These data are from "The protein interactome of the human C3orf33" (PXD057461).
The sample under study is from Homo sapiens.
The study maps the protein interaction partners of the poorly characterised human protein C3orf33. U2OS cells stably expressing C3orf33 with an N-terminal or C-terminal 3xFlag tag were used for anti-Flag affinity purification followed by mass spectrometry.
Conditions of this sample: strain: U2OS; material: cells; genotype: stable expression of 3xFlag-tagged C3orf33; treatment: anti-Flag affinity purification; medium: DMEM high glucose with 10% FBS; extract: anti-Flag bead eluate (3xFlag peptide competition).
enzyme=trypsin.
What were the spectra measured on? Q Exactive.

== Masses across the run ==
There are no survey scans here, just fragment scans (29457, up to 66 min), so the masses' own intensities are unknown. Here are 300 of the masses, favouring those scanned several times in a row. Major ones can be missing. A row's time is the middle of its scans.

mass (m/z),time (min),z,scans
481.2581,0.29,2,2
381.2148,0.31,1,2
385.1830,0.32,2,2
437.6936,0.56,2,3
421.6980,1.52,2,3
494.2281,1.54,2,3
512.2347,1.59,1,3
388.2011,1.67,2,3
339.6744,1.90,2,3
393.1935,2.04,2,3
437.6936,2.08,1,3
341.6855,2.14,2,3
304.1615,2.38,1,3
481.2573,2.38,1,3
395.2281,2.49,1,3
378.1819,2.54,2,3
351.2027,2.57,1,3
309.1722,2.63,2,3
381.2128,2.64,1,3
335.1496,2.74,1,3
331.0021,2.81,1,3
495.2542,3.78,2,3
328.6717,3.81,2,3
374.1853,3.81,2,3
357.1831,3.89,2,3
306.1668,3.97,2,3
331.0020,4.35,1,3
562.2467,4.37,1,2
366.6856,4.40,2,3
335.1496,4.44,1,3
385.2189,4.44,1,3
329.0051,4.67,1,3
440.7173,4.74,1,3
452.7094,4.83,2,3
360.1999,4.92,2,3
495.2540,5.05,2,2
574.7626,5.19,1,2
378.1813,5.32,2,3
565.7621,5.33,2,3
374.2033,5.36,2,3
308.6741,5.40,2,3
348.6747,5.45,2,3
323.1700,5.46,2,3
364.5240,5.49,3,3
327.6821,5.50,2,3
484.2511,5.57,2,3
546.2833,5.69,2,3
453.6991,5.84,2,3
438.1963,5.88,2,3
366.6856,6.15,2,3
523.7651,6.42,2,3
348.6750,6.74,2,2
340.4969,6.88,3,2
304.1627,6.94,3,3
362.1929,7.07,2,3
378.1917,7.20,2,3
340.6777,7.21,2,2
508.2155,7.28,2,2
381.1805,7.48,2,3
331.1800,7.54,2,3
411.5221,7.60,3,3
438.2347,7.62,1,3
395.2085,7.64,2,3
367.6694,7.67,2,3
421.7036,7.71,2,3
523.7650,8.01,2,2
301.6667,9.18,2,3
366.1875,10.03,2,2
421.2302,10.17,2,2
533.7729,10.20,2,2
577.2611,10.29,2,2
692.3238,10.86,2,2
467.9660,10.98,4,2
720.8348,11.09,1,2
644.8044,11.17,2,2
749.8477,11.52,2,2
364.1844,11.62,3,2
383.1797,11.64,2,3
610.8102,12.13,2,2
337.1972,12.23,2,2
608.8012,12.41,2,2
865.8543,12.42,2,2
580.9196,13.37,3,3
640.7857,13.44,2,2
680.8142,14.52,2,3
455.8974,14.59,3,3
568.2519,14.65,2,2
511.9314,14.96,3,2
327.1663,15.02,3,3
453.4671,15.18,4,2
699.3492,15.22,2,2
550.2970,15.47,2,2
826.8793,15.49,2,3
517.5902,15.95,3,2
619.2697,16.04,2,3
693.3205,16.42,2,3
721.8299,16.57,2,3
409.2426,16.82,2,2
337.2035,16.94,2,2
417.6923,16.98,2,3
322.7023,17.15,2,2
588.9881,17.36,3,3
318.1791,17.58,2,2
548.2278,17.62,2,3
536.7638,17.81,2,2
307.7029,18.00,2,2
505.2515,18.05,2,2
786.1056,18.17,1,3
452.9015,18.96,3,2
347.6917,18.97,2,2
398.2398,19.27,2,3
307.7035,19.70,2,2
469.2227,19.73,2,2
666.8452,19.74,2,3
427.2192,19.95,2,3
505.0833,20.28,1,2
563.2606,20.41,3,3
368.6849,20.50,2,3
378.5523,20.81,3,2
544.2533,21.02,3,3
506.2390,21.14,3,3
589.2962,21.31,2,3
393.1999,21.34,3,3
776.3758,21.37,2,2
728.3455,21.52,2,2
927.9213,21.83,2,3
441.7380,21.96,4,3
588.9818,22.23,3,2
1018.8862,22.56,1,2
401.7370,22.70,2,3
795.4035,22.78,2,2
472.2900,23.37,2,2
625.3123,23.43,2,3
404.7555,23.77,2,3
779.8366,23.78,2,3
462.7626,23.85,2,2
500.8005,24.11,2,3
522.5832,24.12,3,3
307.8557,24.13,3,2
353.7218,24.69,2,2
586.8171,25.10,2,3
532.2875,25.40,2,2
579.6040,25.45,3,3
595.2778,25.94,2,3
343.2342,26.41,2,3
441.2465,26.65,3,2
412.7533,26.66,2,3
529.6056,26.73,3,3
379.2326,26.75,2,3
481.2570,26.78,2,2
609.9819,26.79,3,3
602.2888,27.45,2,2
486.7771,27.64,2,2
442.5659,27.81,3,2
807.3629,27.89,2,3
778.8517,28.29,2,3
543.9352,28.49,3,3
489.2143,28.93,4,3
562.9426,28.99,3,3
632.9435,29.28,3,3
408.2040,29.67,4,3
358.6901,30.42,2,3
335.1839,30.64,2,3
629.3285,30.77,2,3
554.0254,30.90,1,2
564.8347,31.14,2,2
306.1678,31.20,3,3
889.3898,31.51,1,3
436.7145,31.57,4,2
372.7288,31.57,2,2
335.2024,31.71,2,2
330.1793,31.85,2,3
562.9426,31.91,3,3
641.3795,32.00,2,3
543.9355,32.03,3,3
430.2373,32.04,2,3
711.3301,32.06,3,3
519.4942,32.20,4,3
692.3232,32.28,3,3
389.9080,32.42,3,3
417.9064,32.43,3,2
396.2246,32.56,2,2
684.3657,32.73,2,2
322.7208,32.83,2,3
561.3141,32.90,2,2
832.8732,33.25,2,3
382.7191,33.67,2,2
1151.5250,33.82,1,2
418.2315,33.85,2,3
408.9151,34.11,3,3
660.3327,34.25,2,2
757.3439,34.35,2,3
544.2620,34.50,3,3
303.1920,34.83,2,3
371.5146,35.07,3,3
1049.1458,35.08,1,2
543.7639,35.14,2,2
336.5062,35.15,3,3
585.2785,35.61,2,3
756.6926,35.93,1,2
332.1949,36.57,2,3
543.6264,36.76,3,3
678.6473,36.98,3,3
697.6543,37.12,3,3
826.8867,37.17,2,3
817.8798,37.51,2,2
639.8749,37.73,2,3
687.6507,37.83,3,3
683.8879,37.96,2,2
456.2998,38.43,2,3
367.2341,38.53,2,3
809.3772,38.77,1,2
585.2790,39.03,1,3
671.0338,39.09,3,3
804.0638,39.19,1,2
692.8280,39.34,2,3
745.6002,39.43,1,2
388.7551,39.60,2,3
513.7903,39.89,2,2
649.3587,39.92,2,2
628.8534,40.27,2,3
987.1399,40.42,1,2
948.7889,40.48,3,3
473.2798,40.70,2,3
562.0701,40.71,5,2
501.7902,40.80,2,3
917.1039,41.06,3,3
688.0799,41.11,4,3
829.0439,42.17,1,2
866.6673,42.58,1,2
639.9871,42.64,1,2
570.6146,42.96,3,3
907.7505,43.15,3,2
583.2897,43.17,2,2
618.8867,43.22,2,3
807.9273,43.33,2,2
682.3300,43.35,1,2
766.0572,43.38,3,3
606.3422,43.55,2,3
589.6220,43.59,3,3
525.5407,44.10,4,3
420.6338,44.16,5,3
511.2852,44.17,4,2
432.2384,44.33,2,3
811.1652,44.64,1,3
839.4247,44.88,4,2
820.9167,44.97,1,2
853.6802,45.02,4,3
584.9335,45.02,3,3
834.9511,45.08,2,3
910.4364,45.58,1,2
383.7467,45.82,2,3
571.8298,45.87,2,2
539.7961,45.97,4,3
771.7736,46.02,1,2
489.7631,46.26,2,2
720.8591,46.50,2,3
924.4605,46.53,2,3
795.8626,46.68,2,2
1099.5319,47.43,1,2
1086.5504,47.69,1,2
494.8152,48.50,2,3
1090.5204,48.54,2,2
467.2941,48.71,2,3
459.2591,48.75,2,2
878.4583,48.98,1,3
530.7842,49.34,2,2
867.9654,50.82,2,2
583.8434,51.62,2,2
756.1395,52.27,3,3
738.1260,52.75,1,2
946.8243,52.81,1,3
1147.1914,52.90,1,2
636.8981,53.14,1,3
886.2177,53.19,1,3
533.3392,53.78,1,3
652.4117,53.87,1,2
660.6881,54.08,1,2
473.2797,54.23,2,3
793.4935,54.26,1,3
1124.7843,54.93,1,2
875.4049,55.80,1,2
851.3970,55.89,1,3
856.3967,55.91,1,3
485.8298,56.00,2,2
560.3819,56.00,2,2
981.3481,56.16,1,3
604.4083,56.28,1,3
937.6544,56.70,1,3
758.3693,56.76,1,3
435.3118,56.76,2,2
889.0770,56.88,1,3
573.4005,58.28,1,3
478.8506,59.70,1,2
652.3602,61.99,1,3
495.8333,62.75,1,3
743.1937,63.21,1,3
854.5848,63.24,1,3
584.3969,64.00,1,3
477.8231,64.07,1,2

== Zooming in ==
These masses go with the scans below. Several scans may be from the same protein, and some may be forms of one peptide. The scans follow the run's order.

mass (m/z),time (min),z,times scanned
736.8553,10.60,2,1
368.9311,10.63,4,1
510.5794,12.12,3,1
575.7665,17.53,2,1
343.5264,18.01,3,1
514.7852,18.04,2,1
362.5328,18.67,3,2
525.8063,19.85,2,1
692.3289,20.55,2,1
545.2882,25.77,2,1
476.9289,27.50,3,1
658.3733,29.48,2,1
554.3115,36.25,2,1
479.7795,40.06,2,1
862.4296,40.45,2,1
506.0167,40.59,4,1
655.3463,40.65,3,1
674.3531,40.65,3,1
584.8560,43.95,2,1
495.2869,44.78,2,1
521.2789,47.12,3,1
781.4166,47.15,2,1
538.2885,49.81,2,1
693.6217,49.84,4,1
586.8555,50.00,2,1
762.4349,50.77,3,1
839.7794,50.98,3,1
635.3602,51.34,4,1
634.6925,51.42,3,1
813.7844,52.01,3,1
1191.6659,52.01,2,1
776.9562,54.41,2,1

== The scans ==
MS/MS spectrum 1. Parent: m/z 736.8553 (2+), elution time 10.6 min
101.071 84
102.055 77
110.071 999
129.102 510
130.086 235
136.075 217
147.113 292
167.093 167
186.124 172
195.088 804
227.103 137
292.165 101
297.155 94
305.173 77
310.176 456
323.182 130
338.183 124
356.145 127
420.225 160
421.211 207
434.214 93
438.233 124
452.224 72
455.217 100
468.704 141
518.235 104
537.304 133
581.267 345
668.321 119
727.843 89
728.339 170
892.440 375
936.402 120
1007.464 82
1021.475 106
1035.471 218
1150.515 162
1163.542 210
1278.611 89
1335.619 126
First choice: HGKEEPEEVQYK [firm]
Peaks accounted for: 147.113 = y1; 310.176 = y2; 438.233 = y3; 537.304 = y4; 892.440 = y7; 1021.475 = y8; 1150.515 = y9; 1278.611 = y10; 1335.619 = y11; 668.321 = y11^2; 195.088 = b2; 323.182 = b3; 452.224 = b4; 581.267 = b5; 936.402 = b8; 468.704 = b8^2; 1035.471 = b9; 518.235 = b9^2; 1163.542 = b10; 129.102 = y1-H2O; 130.086 = y1-NH3; 292.165 = y2-H2O; 420.225 = y3-H2O; 421.211 = y3-NH3; 305.173 = b3-H2O; 434.214 = b4-H2O; 167.093 = a2; 727.843 = parent-H2O^2; 728.339 = parent-NH3^2; 186.124 = GK internal; 227.103 = EP internal; 356.145 = EEP internal; 101.071 = immonium Q; 102.055 = immonium E; 110.071 = immonium H; 136.075 = immonium Y

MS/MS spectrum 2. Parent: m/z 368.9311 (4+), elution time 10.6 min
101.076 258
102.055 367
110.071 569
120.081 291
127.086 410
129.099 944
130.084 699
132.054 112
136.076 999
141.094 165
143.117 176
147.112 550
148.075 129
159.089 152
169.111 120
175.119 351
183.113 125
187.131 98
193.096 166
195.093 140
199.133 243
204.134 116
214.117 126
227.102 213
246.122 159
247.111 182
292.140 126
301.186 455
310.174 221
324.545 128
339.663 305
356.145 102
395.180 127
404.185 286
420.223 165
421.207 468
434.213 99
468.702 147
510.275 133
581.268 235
Same neutral mass as scan 1, in a different charge state and at about the same time. Recurring here: that scan's b5, b8^2, y1 and y2.
First choice: HGKEEPEEVQYK [firm]
Peaks accounted for: 147.112 = y1; 310.174 = y2; 581.268 = b5; 339.663 = b6^2; 404.185 = b7^2; 468.702 = b8^2; 130.084 = y1-NH3; 420.223 = y3-H2O; 421.207 = y3-NH3; 434.213 = b4-H2O; 395.180 = b7-H2O^2; 227.102 = EP internal; 356.145 = EEP internal; 102.055 = immonium E; 110.071 = immonium H; 136.076 = immonium Y

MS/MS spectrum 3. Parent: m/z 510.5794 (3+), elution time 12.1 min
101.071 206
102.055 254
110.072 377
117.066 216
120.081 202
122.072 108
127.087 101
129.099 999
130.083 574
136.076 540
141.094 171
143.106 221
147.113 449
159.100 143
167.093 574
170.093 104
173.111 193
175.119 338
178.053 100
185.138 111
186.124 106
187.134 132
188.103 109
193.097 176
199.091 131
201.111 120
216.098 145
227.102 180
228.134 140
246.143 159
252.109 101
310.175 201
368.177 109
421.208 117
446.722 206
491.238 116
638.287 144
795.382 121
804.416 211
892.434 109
First choice: H[Carbamidomethyl]GKEEPEEVQYK [speculative]; [Carbamidomethyl]-HGKEEPEEVQYK [speculative]
The doubt is over which residue is modified.
Peaks accounted for under the best match: 147.113 = y1; 310.175 = y2; 795.382 = y6; 892.434 = y7; 446.722 = y7^2; 252.109 = b2; 638.287 = b5; 368.177 = b6^2; 421.208 = y3-NH3; 491.238 = b4-H2O; 167.093 = a1; 101.071 = immonium Q; 102.055 = immonium E; 110.072 = immonium H; 136.076 = immonium Y

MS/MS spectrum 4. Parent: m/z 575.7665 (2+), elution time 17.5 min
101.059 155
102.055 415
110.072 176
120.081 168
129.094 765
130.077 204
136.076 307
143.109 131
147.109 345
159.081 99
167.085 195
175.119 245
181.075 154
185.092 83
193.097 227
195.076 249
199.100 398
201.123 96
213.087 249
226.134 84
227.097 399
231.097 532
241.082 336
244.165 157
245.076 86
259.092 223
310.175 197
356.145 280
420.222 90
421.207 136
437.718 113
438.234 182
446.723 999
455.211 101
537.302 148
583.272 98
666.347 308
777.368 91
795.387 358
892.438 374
Against scan 1, this peptide measures about 322.18 Da lighter. Recurring here: that scan's y2, y3, y4 and y7. Shifted by that mass: scan 1's b5 to 259.092 (b2 here).
First choice: EEPEEVQYK [firm]
Peaks accounted for: 310.175 = y2; 438.234 = y3; 537.302 = y4; 666.347 = y5; 795.387 = y6; 892.438 = y7; 446.723 = y7^2; 259.092 = b2; 356.145 = b3; 420.222 = y3-H2O; 421.207 = y3-NH3; 437.718 = y7-H2O^2; 241.082 = b2-H2O; 102.055 = a1; 231.097 = a2; 455.211 = PEEV internal; 583.272 = PEEVQ internal; 136.076 = immonium Y

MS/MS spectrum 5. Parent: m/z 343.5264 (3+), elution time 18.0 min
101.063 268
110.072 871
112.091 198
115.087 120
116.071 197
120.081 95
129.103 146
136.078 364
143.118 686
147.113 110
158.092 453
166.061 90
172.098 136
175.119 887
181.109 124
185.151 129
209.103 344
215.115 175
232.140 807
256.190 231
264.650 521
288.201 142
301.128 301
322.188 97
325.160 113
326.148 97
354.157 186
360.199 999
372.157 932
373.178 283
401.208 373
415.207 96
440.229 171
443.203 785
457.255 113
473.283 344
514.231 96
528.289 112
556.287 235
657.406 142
First choice: AYHAILQGR [firm]
Peaks accounted for: 175.119 = y1; 232.140 = y2; 360.199 = y3; 473.283 = y4; 657.406 = y6; 443.203 = b4; 556.287 = b5; 158.092 = y1-NH3; 215.115 = y2-NH3; 354.157 = b3-H2O; 415.207 = a4; 528.289 = a5; 181.109 = HA-CO internal; 209.103 = HA internal; 301.128 = YH internal; 322.188 = HAI internal; 110.072 = immonium H; 136.078 = immonium Y

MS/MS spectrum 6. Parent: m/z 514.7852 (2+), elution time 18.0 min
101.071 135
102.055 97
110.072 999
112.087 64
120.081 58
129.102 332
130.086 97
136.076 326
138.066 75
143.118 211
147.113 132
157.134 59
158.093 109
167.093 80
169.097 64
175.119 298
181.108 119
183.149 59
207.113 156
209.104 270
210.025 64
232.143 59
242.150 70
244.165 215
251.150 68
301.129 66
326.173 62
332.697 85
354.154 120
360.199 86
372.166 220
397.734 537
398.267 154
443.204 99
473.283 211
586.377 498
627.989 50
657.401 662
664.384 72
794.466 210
Same neutral mass as scan 5, at another charge and at about the same time. Shared peaks include that scan's b4, y1, y2, y3, y4 and y6.
First choice: AYHAILQGR [firm]
Peaks accounted for: 175.119 = y1; 232.143 = y2; 360.199 = y3; 473.283 = y4; 586.377 = y5; 657.401 = y6; 794.466 = y7; 397.734 = y7^2; 372.166 = b3; 443.204 = b4; 158.093 = y1-NH3; 354.154 = b3-H2O; 207.113 = a2; 181.108 = HA-CO internal; 209.104 = HA internal; 242.150 = LQ internal; 301.129 = YH internal; 101.071 = immonium Q; 110.072 = immonium H; 112.087 = immonium R-NH3; 136.076 = immonium Y

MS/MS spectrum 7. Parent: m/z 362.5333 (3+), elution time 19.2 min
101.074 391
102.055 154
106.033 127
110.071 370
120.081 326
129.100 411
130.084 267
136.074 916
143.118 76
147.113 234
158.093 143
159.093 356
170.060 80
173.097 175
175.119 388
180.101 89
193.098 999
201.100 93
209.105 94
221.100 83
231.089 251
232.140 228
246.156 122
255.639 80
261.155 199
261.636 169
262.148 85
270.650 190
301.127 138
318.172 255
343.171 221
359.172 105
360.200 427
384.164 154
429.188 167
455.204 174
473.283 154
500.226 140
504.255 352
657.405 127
First choice: [Carbamidomethyl]-AYHAILQGR [tentative]; AYH[Carbamidomethyl]AILQGR [speculative]
The doubt is over which residue is modified.
Peaks accounted for under the best match: 175.119 = y1; 232.140 = y2; 360.200 = y3; 473.283 = y4; 657.405 = y6; 429.188 = b3; 500.226 = b4; 158.093 = y1-NH3; 343.171 = y3-NH3; 110.071 = immonium H; 136.074 = immonium Y

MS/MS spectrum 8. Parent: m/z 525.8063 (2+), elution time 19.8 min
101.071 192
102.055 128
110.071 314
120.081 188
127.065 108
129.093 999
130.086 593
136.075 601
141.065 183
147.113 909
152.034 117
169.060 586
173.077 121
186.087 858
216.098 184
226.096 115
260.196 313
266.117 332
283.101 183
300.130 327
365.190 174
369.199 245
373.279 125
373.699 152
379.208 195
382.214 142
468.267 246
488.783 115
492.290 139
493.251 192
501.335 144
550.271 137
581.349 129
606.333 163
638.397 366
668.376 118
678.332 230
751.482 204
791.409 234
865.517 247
First choice: GQNLHQILK [firm]
Peaks accounted for: 147.113 = y1; 260.196 = y2; 373.279 = y3; 501.335 = y4; 638.397 = y5; 751.482 = y6; 865.517 = y7; 186.087 = b2; 300.130 = b3; 550.271 = b5; 678.332 = b6; 791.409 = b7; 130.086 = y1-NH3; 488.783 = y8-NH3^2; 169.060 = b2-NH3; 283.101 = b3-NH3; 365.190 = NLH internal; 379.208 = LHQ internal; 492.290 = LHQI internal; 493.251 = QNLH internal; 101.071 = immonium Q; 110.071 = immonium H

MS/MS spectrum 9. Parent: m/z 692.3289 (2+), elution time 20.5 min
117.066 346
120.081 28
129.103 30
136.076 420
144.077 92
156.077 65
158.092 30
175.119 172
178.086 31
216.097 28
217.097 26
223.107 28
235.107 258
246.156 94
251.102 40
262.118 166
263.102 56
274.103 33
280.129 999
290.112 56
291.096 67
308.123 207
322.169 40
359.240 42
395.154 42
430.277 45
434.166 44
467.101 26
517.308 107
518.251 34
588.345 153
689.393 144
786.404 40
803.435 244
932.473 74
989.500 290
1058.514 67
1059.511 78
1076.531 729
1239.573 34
First choice: [Carbamidomethyl]-SYSGENTASAIAR [tentative]
Peaks accounted for: 175.119 = y1; 246.156 = y2; 359.240 = y3; 430.277 = y4; 517.308 = y5; 588.345 = y6; 689.393 = y7; 803.435 = y8; 932.473 = y9; 989.500 = y10; 1076.531 = y11; 308.123 = b2; 395.154 = b3; 158.092 = y1-NH3; 786.404 = y8-NH3; 1058.514 = y11-H2O; 1059.511 = y11-NH3; 290.112 = b2-H2O; 434.166 = b4-H2O; 117.066 = a1; 280.129 = a2; 216.097 = NT internal; 223.107 = YS-CO internal; 251.102 = YS internal; 274.103 = SGE internal; 136.076 = immonium Y

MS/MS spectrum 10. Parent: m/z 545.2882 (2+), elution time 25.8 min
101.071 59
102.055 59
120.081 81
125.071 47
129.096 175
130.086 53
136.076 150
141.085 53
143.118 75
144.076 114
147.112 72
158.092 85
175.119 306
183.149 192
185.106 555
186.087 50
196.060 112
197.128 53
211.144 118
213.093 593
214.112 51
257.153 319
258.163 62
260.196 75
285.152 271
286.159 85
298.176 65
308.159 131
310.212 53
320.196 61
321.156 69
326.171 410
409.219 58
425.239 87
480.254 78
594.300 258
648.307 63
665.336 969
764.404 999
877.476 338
First choice: DPIVANAAYR [firm]
Peaks accounted for: 175.119 = y1; 409.219 = y3; 480.254 = y4; 594.300 = y5; 665.336 = y6; 764.404 = y7; 326.171 = b3; 425.239 = b4; 158.092 = y1-NH3; 321.156 = y2-NH3; 648.307 = y6-NH3; 308.159 = b3-H2O; 298.176 = a3; 183.149 = PI-CO internal; 186.087 = AN internal; 211.144 = PI internal; 310.212 = PIV internal; 136.076 = immonium Y

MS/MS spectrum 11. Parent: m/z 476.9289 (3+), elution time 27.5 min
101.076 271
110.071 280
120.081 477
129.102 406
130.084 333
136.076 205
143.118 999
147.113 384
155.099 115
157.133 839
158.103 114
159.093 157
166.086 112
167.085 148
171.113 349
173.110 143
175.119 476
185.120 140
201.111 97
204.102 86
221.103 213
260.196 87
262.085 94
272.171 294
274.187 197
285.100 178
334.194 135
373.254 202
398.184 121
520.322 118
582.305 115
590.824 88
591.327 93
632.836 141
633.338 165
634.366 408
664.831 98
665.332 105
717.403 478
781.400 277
First choice: AIM[Oxidation]HLLQM[Oxidation]QALK [good]
Peaks accounted for: 147.113 = y1; 260.196 = y2; 582.305 = b5; 129.102 = y1-H2O; 130.084 = y1-NH3; 632.836 = b11-H2O^2; 157.133 = a2; 398.184 = IM[Oxidation]H internal; 110.071 = immonium H; 633.338 = b11-H2O^2 13C

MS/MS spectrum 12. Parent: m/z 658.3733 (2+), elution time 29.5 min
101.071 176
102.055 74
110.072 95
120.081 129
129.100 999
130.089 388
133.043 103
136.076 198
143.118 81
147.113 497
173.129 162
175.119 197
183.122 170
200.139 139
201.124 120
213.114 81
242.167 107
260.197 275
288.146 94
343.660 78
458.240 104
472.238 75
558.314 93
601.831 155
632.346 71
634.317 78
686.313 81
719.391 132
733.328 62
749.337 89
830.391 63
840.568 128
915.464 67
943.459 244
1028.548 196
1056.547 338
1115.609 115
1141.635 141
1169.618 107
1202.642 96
First choice: LSC[Carbamidomethyl]DTRPLILK [firm]
Peaks accounted for: 147.113 = y1; 260.197 = y2; 840.568 = y7; 1115.609 = y9; 558.314 = y9^2; 1202.642 = y10; 601.831 = y10^2; 201.124 = b2; 733.328 = b6; 830.391 = b7; 943.459 = b8; 472.238 = b8^2; 1056.547 = b9; 1169.618 = b10; 129.100 = y1-H2O; 130.089 = y1-NH3; 173.129 = a2; 1028.548 = a9; 1141.635 = a10; 133.043 = immonium C(cam)

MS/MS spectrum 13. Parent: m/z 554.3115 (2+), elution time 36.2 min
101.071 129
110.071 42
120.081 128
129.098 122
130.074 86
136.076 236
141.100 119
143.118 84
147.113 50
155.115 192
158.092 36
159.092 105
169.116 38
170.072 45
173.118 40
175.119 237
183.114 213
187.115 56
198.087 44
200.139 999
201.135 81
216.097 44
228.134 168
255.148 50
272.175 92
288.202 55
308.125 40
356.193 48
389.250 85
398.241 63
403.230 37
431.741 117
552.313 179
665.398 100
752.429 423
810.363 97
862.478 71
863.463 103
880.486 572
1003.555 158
First choice: NIQSIYTIR [firm]
Peaks accounted for: 175.119 = y1; 288.202 = y2; 389.250 = y3; 552.313 = y4; 665.398 = y5; 752.429 = y6; 880.486 = y7; 228.134 = b2; 356.193 = b3; 158.092 = y1-NH3; 862.478 = y7-H2O; 863.463 = y7-NH3; 431.741 = y7-H2O^2; 200.139 = a2; 198.087 = QS-H2O internal; 216.097 = QS internal; 101.071 = immonium Q; 136.076 = immonium Y

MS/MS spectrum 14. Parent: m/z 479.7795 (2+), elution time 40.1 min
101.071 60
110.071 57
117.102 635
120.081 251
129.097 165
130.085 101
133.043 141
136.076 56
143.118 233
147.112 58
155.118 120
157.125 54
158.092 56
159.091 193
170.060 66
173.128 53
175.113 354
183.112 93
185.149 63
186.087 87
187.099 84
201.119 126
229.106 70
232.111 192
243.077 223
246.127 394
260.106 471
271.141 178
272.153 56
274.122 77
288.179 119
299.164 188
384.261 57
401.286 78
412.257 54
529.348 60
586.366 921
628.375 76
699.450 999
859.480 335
First choice: VC[Carbamidomethyl]IGQILR [firm]
Peaks accounted for: 401.286 = y3; 529.348 = y4; 586.366 = y5; 699.450 = y6; 859.480 = y7; 260.106 = b2; 158.092 = y1-NH3; 384.261 = y3-NH3; 232.111 = a2; 186.087 = GQ internal; 246.127 = C[Carbamidomethyl]I-CO internal; 274.122 = C[Carbamidomethyl]I internal; 412.257 = IGQI internal; 101.071 = immonium Q; 133.043 = immonium C(cam)

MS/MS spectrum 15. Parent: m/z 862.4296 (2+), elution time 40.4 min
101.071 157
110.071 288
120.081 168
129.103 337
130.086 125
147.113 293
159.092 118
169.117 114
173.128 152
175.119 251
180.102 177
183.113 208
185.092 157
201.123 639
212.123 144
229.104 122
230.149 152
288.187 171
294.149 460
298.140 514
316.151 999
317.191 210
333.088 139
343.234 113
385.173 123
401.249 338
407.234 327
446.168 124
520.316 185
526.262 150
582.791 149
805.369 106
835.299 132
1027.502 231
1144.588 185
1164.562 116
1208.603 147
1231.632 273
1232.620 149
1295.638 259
First choice: LSDISGQEM[Oxidation]NLLLM[Oxidation]K [good]
Peaks accounted for: 147.113 = y1; 294.149 = y2; 407.234 = y3; 520.316 = y4; 1208.603 = y10; 1295.638 = y11; 201.123 = b2; 316.151 = b3; 129.103 = y1-H2O; 130.086 = y1-NH3; 230.149 = y2-CH4SO; 343.234 = y3-CH4SO; 1231.632 = y11-CH4SO; 183.113 = b2-H2O; 298.140 = b3-H2O; 173.128 = a2; 101.071 = immonium Q

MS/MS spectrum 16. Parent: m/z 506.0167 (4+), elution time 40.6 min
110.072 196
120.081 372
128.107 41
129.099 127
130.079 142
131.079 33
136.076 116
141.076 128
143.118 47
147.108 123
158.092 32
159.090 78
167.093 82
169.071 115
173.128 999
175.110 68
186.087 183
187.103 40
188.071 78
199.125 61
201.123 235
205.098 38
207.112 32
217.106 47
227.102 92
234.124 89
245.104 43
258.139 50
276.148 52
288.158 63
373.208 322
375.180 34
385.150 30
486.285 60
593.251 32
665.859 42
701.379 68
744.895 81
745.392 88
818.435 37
First choice: SLANFSAGEHTILH[Carbamidomethyl]LPEK [speculative]; SLANFSAGEH[Carbamidomethyl]TILHLPEK [speculative]
The doubt is over which residue is modified.
Peaks accounted for under the best match: 373.208 = y3; 665.859 = y11^2; 701.379 = y12^2; 744.895 = y13^2; 818.435 = y14^2; 201.123 = b2; 173.128 = a2; 158.092 = AN-CO internal; 186.087 = AN internal; 227.102 = PE internal; 110.072 = immonium H; 120.081 = immonium F; 745.392 = y13^2 13C

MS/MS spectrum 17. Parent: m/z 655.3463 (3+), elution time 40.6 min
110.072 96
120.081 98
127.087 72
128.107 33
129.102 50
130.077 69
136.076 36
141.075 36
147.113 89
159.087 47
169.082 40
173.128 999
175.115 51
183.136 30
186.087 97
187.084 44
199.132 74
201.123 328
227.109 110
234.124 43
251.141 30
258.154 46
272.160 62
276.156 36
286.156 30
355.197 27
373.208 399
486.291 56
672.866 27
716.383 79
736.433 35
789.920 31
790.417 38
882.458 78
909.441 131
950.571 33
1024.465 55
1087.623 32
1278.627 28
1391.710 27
First choice: SLANFSAGEHTILHLPEK [firm]
Peaks accounted for: 147.113 = y1; 276.156 = y2; 373.208 = y3; 486.291 = y4; 736.433 = y6; 950.571 = y8; 1087.623 = y9; 672.866 = y12^2; 716.383 = y13^2; 789.920 = y14^2; 882.458 = y16^2; 201.123 = b2; 272.160 = b3; 129.102 = y1-H2O; 355.197 = y3-H2O; 173.128 = a2; 186.087 = AN internal; 110.072 = immonium H; 120.081 = immonium F; 790.417 = y14^2 13C

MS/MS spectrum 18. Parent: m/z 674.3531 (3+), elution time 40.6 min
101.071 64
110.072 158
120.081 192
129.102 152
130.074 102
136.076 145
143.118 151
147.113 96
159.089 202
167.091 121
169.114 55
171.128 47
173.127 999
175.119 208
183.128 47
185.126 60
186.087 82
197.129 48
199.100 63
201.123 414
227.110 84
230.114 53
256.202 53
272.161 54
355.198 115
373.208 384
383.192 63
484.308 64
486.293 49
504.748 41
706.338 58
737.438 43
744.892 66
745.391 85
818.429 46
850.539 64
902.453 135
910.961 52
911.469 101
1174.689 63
First choice: SLANFSAGEHTILH[Carbamidomethyl]LPEK [speculative]; SLANFSAGEH[Carbamidomethyl]TILHLPEK [speculative]
The doubt is over which residue is modified.
Peaks accounted for under the best match: 147.113 = y1; 373.208 = y3; 486.293 = y4; 744.892 = y13^2; 818.429 = y14^2; 910.961 = y16^2; 201.123 = b2; 272.161 = b3; 129.102 = y1-H2O; 355.198 = y3-H2O; 902.453 = y16-NH3^2; 173.127 = a2; 186.087 = AN internal; 110.072 = immonium H; 120.081 = immonium F; 745.391 = y13^2 13C; 911.469 = y16^2 13C

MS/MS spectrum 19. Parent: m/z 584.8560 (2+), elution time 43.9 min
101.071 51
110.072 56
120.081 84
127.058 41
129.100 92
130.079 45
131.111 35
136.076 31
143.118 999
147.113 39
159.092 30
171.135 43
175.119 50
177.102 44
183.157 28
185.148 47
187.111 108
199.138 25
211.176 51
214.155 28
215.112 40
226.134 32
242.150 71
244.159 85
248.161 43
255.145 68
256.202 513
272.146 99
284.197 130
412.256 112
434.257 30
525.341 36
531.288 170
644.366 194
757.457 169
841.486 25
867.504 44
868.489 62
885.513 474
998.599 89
First choice: [Carbamidomethyl]-IIQLLGTTPR [fair]
Peaks accounted for: 175.119 = y1; 531.288 = y5; 644.366 = y6; 757.457 = y7; 885.513 = y8; 998.599 = y9; 284.197 = b2; 412.256 = b3; 525.341 = b4; 255.145 = y2-NH3; 867.504 = y8-H2O; 868.489 = y8-NH3; 434.257 = y8-H2O^2; 143.118 = a1; 256.202 = a2; 214.155 = IQ-CO internal; 242.150 = IQ internal; 101.071 = immonium Q

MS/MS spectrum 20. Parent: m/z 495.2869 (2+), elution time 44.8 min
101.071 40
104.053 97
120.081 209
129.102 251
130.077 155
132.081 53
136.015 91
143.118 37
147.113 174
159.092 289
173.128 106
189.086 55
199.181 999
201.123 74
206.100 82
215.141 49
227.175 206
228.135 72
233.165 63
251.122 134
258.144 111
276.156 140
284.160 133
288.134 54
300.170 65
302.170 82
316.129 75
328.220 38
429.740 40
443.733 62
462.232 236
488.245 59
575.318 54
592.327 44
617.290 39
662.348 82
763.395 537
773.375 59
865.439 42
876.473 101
First choice: LLTSLWEK [firm]
Peaks accounted for: 147.113 = y1; 276.156 = y2; 462.232 = y3; 575.318 = y4; 662.348 = y5; 763.395 = y6; 876.473 = y7; 227.175 = b2; 328.220 = b3; 129.102 = y1-H2O; 258.144 = y2-H2O; 429.740 = y7-H2O^2; 199.181 = a2; 173.128 = SL-CO internal; 189.086 = TS internal; 201.123 = SL internal; 284.160 = LTS-H2O internal; 288.134 = WE-CO internal; 300.170 = LW internal; 302.170 = LTS internal; 316.129 = WE internal; 488.245 = TSLW internal; 159.092 = immonium W

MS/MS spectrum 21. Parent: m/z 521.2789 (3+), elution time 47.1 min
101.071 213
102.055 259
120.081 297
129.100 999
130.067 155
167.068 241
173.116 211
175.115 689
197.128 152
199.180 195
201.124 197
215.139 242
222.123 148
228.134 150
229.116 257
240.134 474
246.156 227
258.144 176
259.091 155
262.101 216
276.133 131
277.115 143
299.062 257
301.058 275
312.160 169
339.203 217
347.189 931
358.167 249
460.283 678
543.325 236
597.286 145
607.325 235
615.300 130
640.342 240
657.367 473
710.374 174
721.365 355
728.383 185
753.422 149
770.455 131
First choice: EKVEEILNM[Oxidation]LTAR [firm]
Peaks accounted for: 246.156 = y2; 460.283 = y4; 607.325 = y5; 721.365 = y6; 258.144 = b2; 615.300 = b5; 728.383 = b6; 543.325 = y5-CH4SO; 657.367 = y6-CH4SO; 770.455 = y7-CH4SO; 240.134 = b2-H2O; 339.203 = b3-H2O; 597.286 = b5-H2O; 710.374 = b6-H2O; 102.055 = a1

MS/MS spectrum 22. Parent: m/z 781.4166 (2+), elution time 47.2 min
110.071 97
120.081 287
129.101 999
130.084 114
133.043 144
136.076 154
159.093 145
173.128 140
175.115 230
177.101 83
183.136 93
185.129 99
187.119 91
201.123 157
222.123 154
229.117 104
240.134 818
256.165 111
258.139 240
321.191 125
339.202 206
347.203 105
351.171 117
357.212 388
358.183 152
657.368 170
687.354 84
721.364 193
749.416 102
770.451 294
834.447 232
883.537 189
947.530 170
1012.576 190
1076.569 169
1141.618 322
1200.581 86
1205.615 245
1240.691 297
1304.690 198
First choice: EKVEEILNM[Oxidation]LTAR [firm]
Peaks accounted for: 347.203 = y3; 721.364 = y6; 834.447 = y7; 947.530 = y8; 1076.569 = y9; 1205.615 = y10; 1304.690 = y11; 357.212 = b3; 657.368 = y6-CH4SO; 770.451 = y7-CH4SO; 883.537 = y8-CH4SO; 1012.576 = y9-CH4SO; 1141.618 = y10-CH4SO; 1240.691 = y11-CH4SO; 240.134 = b2-H2O; 339.202 = b3-H2O; 749.416 = parent-CH4SO^2

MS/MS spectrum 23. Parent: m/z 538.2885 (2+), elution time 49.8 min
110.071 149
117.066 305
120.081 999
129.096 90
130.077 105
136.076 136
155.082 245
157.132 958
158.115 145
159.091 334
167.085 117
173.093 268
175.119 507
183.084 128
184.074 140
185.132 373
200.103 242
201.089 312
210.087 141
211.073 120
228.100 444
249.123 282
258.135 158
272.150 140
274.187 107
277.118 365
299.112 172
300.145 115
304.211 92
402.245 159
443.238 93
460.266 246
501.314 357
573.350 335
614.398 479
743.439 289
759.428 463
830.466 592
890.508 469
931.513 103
First choice: [Carbamidomethyl]-STAWLWVR [good]
Peaks accounted for: 175.119 = y1; 274.187 = y2; 460.266 = y3; 573.350 = y4; 759.428 = y5; 830.466 = y6; 931.513 = y7; 443.238 = y3-NH3; 228.100 = b2-H2O; 117.066 = a1; 159.091 = immonium W

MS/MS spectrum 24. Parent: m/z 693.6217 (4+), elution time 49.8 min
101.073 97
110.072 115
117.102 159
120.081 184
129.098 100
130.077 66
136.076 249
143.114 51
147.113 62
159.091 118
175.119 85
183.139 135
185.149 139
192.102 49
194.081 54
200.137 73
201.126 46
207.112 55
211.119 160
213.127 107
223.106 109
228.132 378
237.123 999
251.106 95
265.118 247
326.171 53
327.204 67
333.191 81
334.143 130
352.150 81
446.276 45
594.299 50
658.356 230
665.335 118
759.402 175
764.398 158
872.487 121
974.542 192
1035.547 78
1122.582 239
Compared with scan 10, this peptide measures about 1681.90 Da heavier. Shared peaks include that scan's y1, y5, y6 and y7.
First choice: VQVLSFLWTHTQNKDPIVANAAYR [good]
Peaks accounted for: 175.119 = y1; 594.299 = y5; 665.335 = y6; 764.398 = y7; 974.542 = y9; 228.132 = b2; 327.204 = b3; 200.137 = a2; 326.171 = DPI internal; 110.072 = immonium H; 120.081 = immonium F; 136.076 = immonium Y; 159.091 = immonium W

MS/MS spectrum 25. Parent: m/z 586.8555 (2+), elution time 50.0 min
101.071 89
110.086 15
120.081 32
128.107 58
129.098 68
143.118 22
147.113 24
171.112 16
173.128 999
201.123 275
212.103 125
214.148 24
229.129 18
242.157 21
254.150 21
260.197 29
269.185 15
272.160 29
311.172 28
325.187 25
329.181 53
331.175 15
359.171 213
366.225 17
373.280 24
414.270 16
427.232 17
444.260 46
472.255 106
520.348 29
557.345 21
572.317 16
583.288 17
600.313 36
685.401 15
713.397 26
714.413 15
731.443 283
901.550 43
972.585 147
First choice: TVAGIPNFILK [firm]
Peaks accounted for: 147.113 = y1; 260.197 = y2; 373.280 = y3; 520.348 = y4; 731.443 = y6; 366.225 = y6^2; 901.550 = y8; 972.585 = y9; 201.123 = b2; 272.160 = b3; 329.181 = b4; 714.413 = y6-NH3; 254.150 = b3-H2O; 311.172 = b4-H2O; 173.128 = a2; 143.118 = VA-CO internal; 171.112 = VA internal; 212.103 = PN internal; 325.187 = IPN internal; 359.171 = PNF internal; 472.255 = IPNF internal; 120.081 = immonium F

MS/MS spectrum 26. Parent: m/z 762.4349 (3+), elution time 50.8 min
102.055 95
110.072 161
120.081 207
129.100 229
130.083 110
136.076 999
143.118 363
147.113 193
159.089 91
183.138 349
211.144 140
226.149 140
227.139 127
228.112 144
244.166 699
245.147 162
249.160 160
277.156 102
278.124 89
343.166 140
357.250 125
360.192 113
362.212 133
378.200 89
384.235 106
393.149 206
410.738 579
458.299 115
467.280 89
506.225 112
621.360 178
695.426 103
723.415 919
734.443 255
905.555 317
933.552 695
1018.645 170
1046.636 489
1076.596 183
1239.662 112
First choice: [Carbamidomethyl]-LGRPLEPILYNDILYTLPK [fair]
Peaks accounted for: 147.113 = y1; 244.166 = y2; 357.250 = y3; 458.299 = y4; 621.360 = y5; 734.443 = y6; 1076.596 = y9; 1239.662 = y10; 384.235 = b3; 723.415 = b6; 362.212 = b6^2; 410.738 = b7^2; 933.552 = b8; 467.280 = b8^2; 1046.636 = b9; 227.139 = y2-NH3; 143.118 = a1; 905.555 = a8; 1018.645 = a9; 211.144 = PL internal; 249.160 = LY-CO internal; 277.156 = LY internal; 360.192 = LYT-H2O internal; 378.200 = LYT internal; 506.225 = LYND internal; 102.055 = immonium E; 136.076 = immonium Y

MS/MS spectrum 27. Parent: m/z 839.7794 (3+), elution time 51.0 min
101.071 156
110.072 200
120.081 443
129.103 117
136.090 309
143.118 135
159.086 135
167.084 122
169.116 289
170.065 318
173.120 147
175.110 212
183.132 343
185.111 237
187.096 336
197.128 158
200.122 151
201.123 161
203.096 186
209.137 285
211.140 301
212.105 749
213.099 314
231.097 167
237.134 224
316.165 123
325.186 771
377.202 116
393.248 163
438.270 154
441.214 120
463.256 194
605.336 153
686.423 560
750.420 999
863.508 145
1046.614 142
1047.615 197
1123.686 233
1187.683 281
First choice: VTTELAQADSSQVPNLIPVLM[Oxidation]FK [tentative]
Peaks accounted for: 441.214 = y3; 750.420 = y6; 863.508 = y7; 1187.683 = y10; 201.123 = b2; 129.103 = y1-H2O; 686.423 = y6-CH4SO; 1123.686 = y10-CH4SO; 325.186 = QVP internal; 438.270 = PNLI internal; 101.071 = immonium Q; 120.081 = immonium F

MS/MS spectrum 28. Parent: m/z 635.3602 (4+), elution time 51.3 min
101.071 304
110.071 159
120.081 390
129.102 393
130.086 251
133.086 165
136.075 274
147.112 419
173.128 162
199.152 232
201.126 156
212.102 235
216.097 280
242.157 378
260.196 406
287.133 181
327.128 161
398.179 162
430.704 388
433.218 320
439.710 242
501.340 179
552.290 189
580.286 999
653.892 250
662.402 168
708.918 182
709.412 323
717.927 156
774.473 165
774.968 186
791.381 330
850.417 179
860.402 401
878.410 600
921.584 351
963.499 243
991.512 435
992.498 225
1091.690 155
First choice: RFEFPNSLIQSQAVGHLIAAVLK [firm]
Peaks accounted for: 147.112 = y1; 260.196 = y2; 501.340 = y5; 921.584 = y9; 1091.690 = y11; 653.892 = y13^2; 717.927 = y14^2; 774.473 = y15^2; 433.218 = b3; 580.286 = b4; 791.381 = b6; 878.410 = b7; 439.710 = b7^2; 129.102 = y1-H2O; 130.086 = y1-NH3; 708.918 = y14-H2O^2; 709.412 = y14-NH3^2; 860.402 = b7-H2O; 430.704 = b7-H2O^2; 552.290 = a4; 850.417 = a7; 212.102 = PN internal; 216.097 = QS internal; 287.133 = SQA internal; 101.071 = immonium Q; 110.071 = immonium H; 120.081 = immonium F; 774.968 = y15^2 13C

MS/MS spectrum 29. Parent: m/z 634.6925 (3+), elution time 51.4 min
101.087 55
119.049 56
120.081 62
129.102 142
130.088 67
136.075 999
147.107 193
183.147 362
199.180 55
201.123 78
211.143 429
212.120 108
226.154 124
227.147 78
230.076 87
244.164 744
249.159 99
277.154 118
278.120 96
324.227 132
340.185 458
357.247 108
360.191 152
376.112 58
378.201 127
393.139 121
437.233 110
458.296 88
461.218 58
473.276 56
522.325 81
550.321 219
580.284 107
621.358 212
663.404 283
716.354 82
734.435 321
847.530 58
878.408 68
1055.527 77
First choice: PLEPILYNDILYTLPK [firm]
Peaks accounted for: 244.164 = y2; 357.247 = y3; 458.296 = y4; 621.358 = y5; 734.435 = y6; 847.530 = y7; 211.143 = b2; 340.185 = b3; 437.233 = b4; 550.321 = b5; 663.404 = b6; 1055.527 = b9; 129.102 = y1-H2O; 130.088 = y1-NH3; 226.154 = y2-H2O; 183.147 = a2; 522.325 = a5; 230.076 = ND internal; 249.159 = LY-CO internal; 277.154 = LY internal; 324.227 = PIL internal; 360.191 = LYT-H2O internal; 378.201 = LYT internal; 393.139 = YND internal; 716.354 = PILYND internal; 136.075 = immonium Y

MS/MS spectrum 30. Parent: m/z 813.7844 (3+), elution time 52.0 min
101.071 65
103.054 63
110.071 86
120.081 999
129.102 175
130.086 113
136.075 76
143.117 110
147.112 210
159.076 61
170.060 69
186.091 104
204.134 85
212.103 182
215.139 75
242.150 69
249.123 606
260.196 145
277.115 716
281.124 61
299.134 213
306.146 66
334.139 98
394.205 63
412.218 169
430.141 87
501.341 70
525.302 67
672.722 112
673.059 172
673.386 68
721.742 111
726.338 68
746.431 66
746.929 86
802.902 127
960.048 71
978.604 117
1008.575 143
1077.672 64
First choice: FEFPNSLIQSQAVGH[Carbamidomethyl]LIAAVLK [speculative]
Peaks accounted for: 147.112 = y1; 260.196 = y2; 501.341 = y5; 978.604 = y9; 1077.672 = y10; 746.431 = y14^2; 960.048 = y18^2; 1008.575 = y19^2; 672.722 = y19^3; 721.742 = y20^3; 277.115 = b2; 129.102 = y1-H2O; 130.086 = y1-NH3; 249.123 = a2; 212.103 = PN internal; 242.150 = IQ internal; 281.124 = PNS-H2O internal; 299.134 = PNS internal; 412.218 = PNSL internal; 525.302 = PNSLI internal; 101.071 = immonium Q; 110.071 = immonium H; 120.081 = immonium F; 673.059 = y19^3 13C; 746.929 = y14^2 13C

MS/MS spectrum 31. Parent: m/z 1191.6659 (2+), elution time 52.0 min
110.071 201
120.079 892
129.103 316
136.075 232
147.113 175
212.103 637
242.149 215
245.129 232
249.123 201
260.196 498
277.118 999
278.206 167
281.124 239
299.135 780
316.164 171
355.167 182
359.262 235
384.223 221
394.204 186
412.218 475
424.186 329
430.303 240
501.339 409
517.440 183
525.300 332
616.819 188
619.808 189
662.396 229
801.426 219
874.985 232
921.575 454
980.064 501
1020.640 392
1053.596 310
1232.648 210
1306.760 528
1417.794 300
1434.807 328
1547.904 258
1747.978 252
Against scan 28, this peptide measures about 156.09 Da lighter. The peaks in common include scan 28's y1, y2, y5 and y9. Shifted by that mass: scan 28's b3 to 277.118 (b2 here), b4 to 424.186 (b3 here).
First choice: FEFPNSLIQSQAVGHLIAAVLK [firm]
Peaks accounted for: 147.113 = y1; 260.196 = y2; 359.262 = y3; 430.303 = y4; 501.339 = y5; 921.575 = y9; 1020.640 = y10; 1306.760 = y13; 1434.807 = y14; 1547.904 = y15; 980.064 = y19^2; 1053.596 = y20^2; 277.118 = b2; 424.186 = b3; 129.103 = y1-H2O; 1417.794 = y14-NH3; 249.123 = a2; 212.103 = PN internal; 242.149 = IQ internal; 412.218 = PNSL internal; 525.300 = PNSLI internal; 110.071 = immonium H; 120.079 = immonium F

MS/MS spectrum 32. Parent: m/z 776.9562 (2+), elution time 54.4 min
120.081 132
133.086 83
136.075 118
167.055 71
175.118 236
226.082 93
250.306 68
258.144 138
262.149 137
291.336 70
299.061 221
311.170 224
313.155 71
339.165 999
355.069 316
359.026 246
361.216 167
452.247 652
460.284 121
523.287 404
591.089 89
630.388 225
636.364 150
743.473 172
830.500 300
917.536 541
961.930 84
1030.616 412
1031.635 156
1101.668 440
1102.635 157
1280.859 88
First choice: GN[Ammonia-loss]ALLALSSLAVVVSR [fair]
Peaks accounted for: 175.118 = y1; 262.149 = y2; 361.216 = y3; 460.284 = y4; 630.388 = y6; 743.473 = y7; 830.500 = y8; 917.536 = y9; 1030.616 = y10; 1101.668 = y11; 226.082 = b3; 339.165 = b4; 452.247 = b5; 523.287 = b6; 636.364 = b7; 311.170 = a4

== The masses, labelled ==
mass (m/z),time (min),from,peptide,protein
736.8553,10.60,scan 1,HGKEEPEEVQYK,FOCAD
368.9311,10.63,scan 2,HGKEEPEEVQYK,FOCAD
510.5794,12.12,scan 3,H[Carbamidomethyl]GKEEPEEVQYK (only a guess),"FOCAD, if the peptide is right"
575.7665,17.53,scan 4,EEPEEVQYK,FOCAD
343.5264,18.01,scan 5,AYHAILQGR,FOCAD
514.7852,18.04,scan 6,AYHAILQGR,FOCAD
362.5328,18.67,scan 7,[Carbamidomethyl]-AYHAILQGR (only a guess),"FOCAD, if the peptide is right"
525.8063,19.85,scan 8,GQNLHQILK,FOCAD
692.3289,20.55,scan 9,[Carbamidomethyl]-SYSGENTASAIAR (uncertain),"FOCAD, if the peptide is right"
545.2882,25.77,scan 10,DPIVANAAYR,FOCAD
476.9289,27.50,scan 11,AIM[Oxidation]HLLQM[Oxidation]QALK,FOCAD
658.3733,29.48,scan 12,LSC[Carbamidomethyl]DTRPLILK,FOCAD
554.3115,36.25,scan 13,NIQSIYTIR,FOCAD
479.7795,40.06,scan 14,VC[Carbamidomethyl]IGQILR,FOCAD
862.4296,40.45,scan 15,LSDISGQEM[Oxidation]NLLLM[Oxidation]K,FOCAD
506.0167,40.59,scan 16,SLANFSAGEHTILH[Carbamidomethyl]LPEK (only a guess),"FOCAD, if the peptide is right"
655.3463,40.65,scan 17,SLANFSAGEHTILHLPEK,FOCAD
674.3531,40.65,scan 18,SLANFSAGEHTILH[Carbamidomethyl]LPEK (only a guess),"FOCAD, if the peptide is right"
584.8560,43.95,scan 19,[Carbamidomethyl]-IIQLLGTTPR (uncertain),"FOCAD, if the peptide is right"
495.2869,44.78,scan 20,LLTSLWEK,FOCAD
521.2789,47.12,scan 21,EKVEEILNM[Oxidation]LTAR,FOCAD
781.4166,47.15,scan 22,EKVEEILNM[Oxidation]LTAR,FOCAD
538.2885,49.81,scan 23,[Carbamidomethyl]-STAWLWVR,FOCAD
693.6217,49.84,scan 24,VQVLSFLWTHTQNKDPIVANAAYR,FOCAD
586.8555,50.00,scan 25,TVAGIPNFILK,FOCAD
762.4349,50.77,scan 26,[Carbamidomethyl]-LGRPLEPILYNDILYTLPK (uncertain),"FOCAD, if the peptide is right"
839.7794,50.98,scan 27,VTTELAQADSSQVPNLIPVLM[Oxidation]FK (uncertain),"FOCAD, if the peptide is right"
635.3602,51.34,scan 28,RFEFPNSLIQSQAVGHLIAAVLK,FOCAD
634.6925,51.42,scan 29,PLEPILYNDILYTLPK,FOCAD
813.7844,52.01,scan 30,FEFPNSLIQSQAVGH[Carbamidomethyl]LIAAVLK (only a guess),"FOCAD, if the peptide is right"
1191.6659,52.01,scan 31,FEFPNSLIQSQAVGHLIAAVLK,FOCAD
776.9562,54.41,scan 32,GN[Ammonia-loss]ALLALSSLAVVVSR (uncertain),"FOCAD, if the peptide is right"

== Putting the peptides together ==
- Scans 1, 2, 4, 5, 6, 8, 10, 11, 12, 13, 14, 15, 17, 20, 21, 22, 23, 24, 25, 28, 29 and 31: 19 peptides of Focadhesin (FOCAD, Q5VW36). These scans cover residues 8-30, 104-115, 123-131, 465-473, 500-515, 521-528, 546-553, 655-665, 689-730, 809-819, 900-908, 918-929, 931-938, 1060-1072 and 1105-1119 of its 1801 residues. Scans 3, 7, 9, 16, 18, 19, 26, 27, 30 and 32 may belong here too.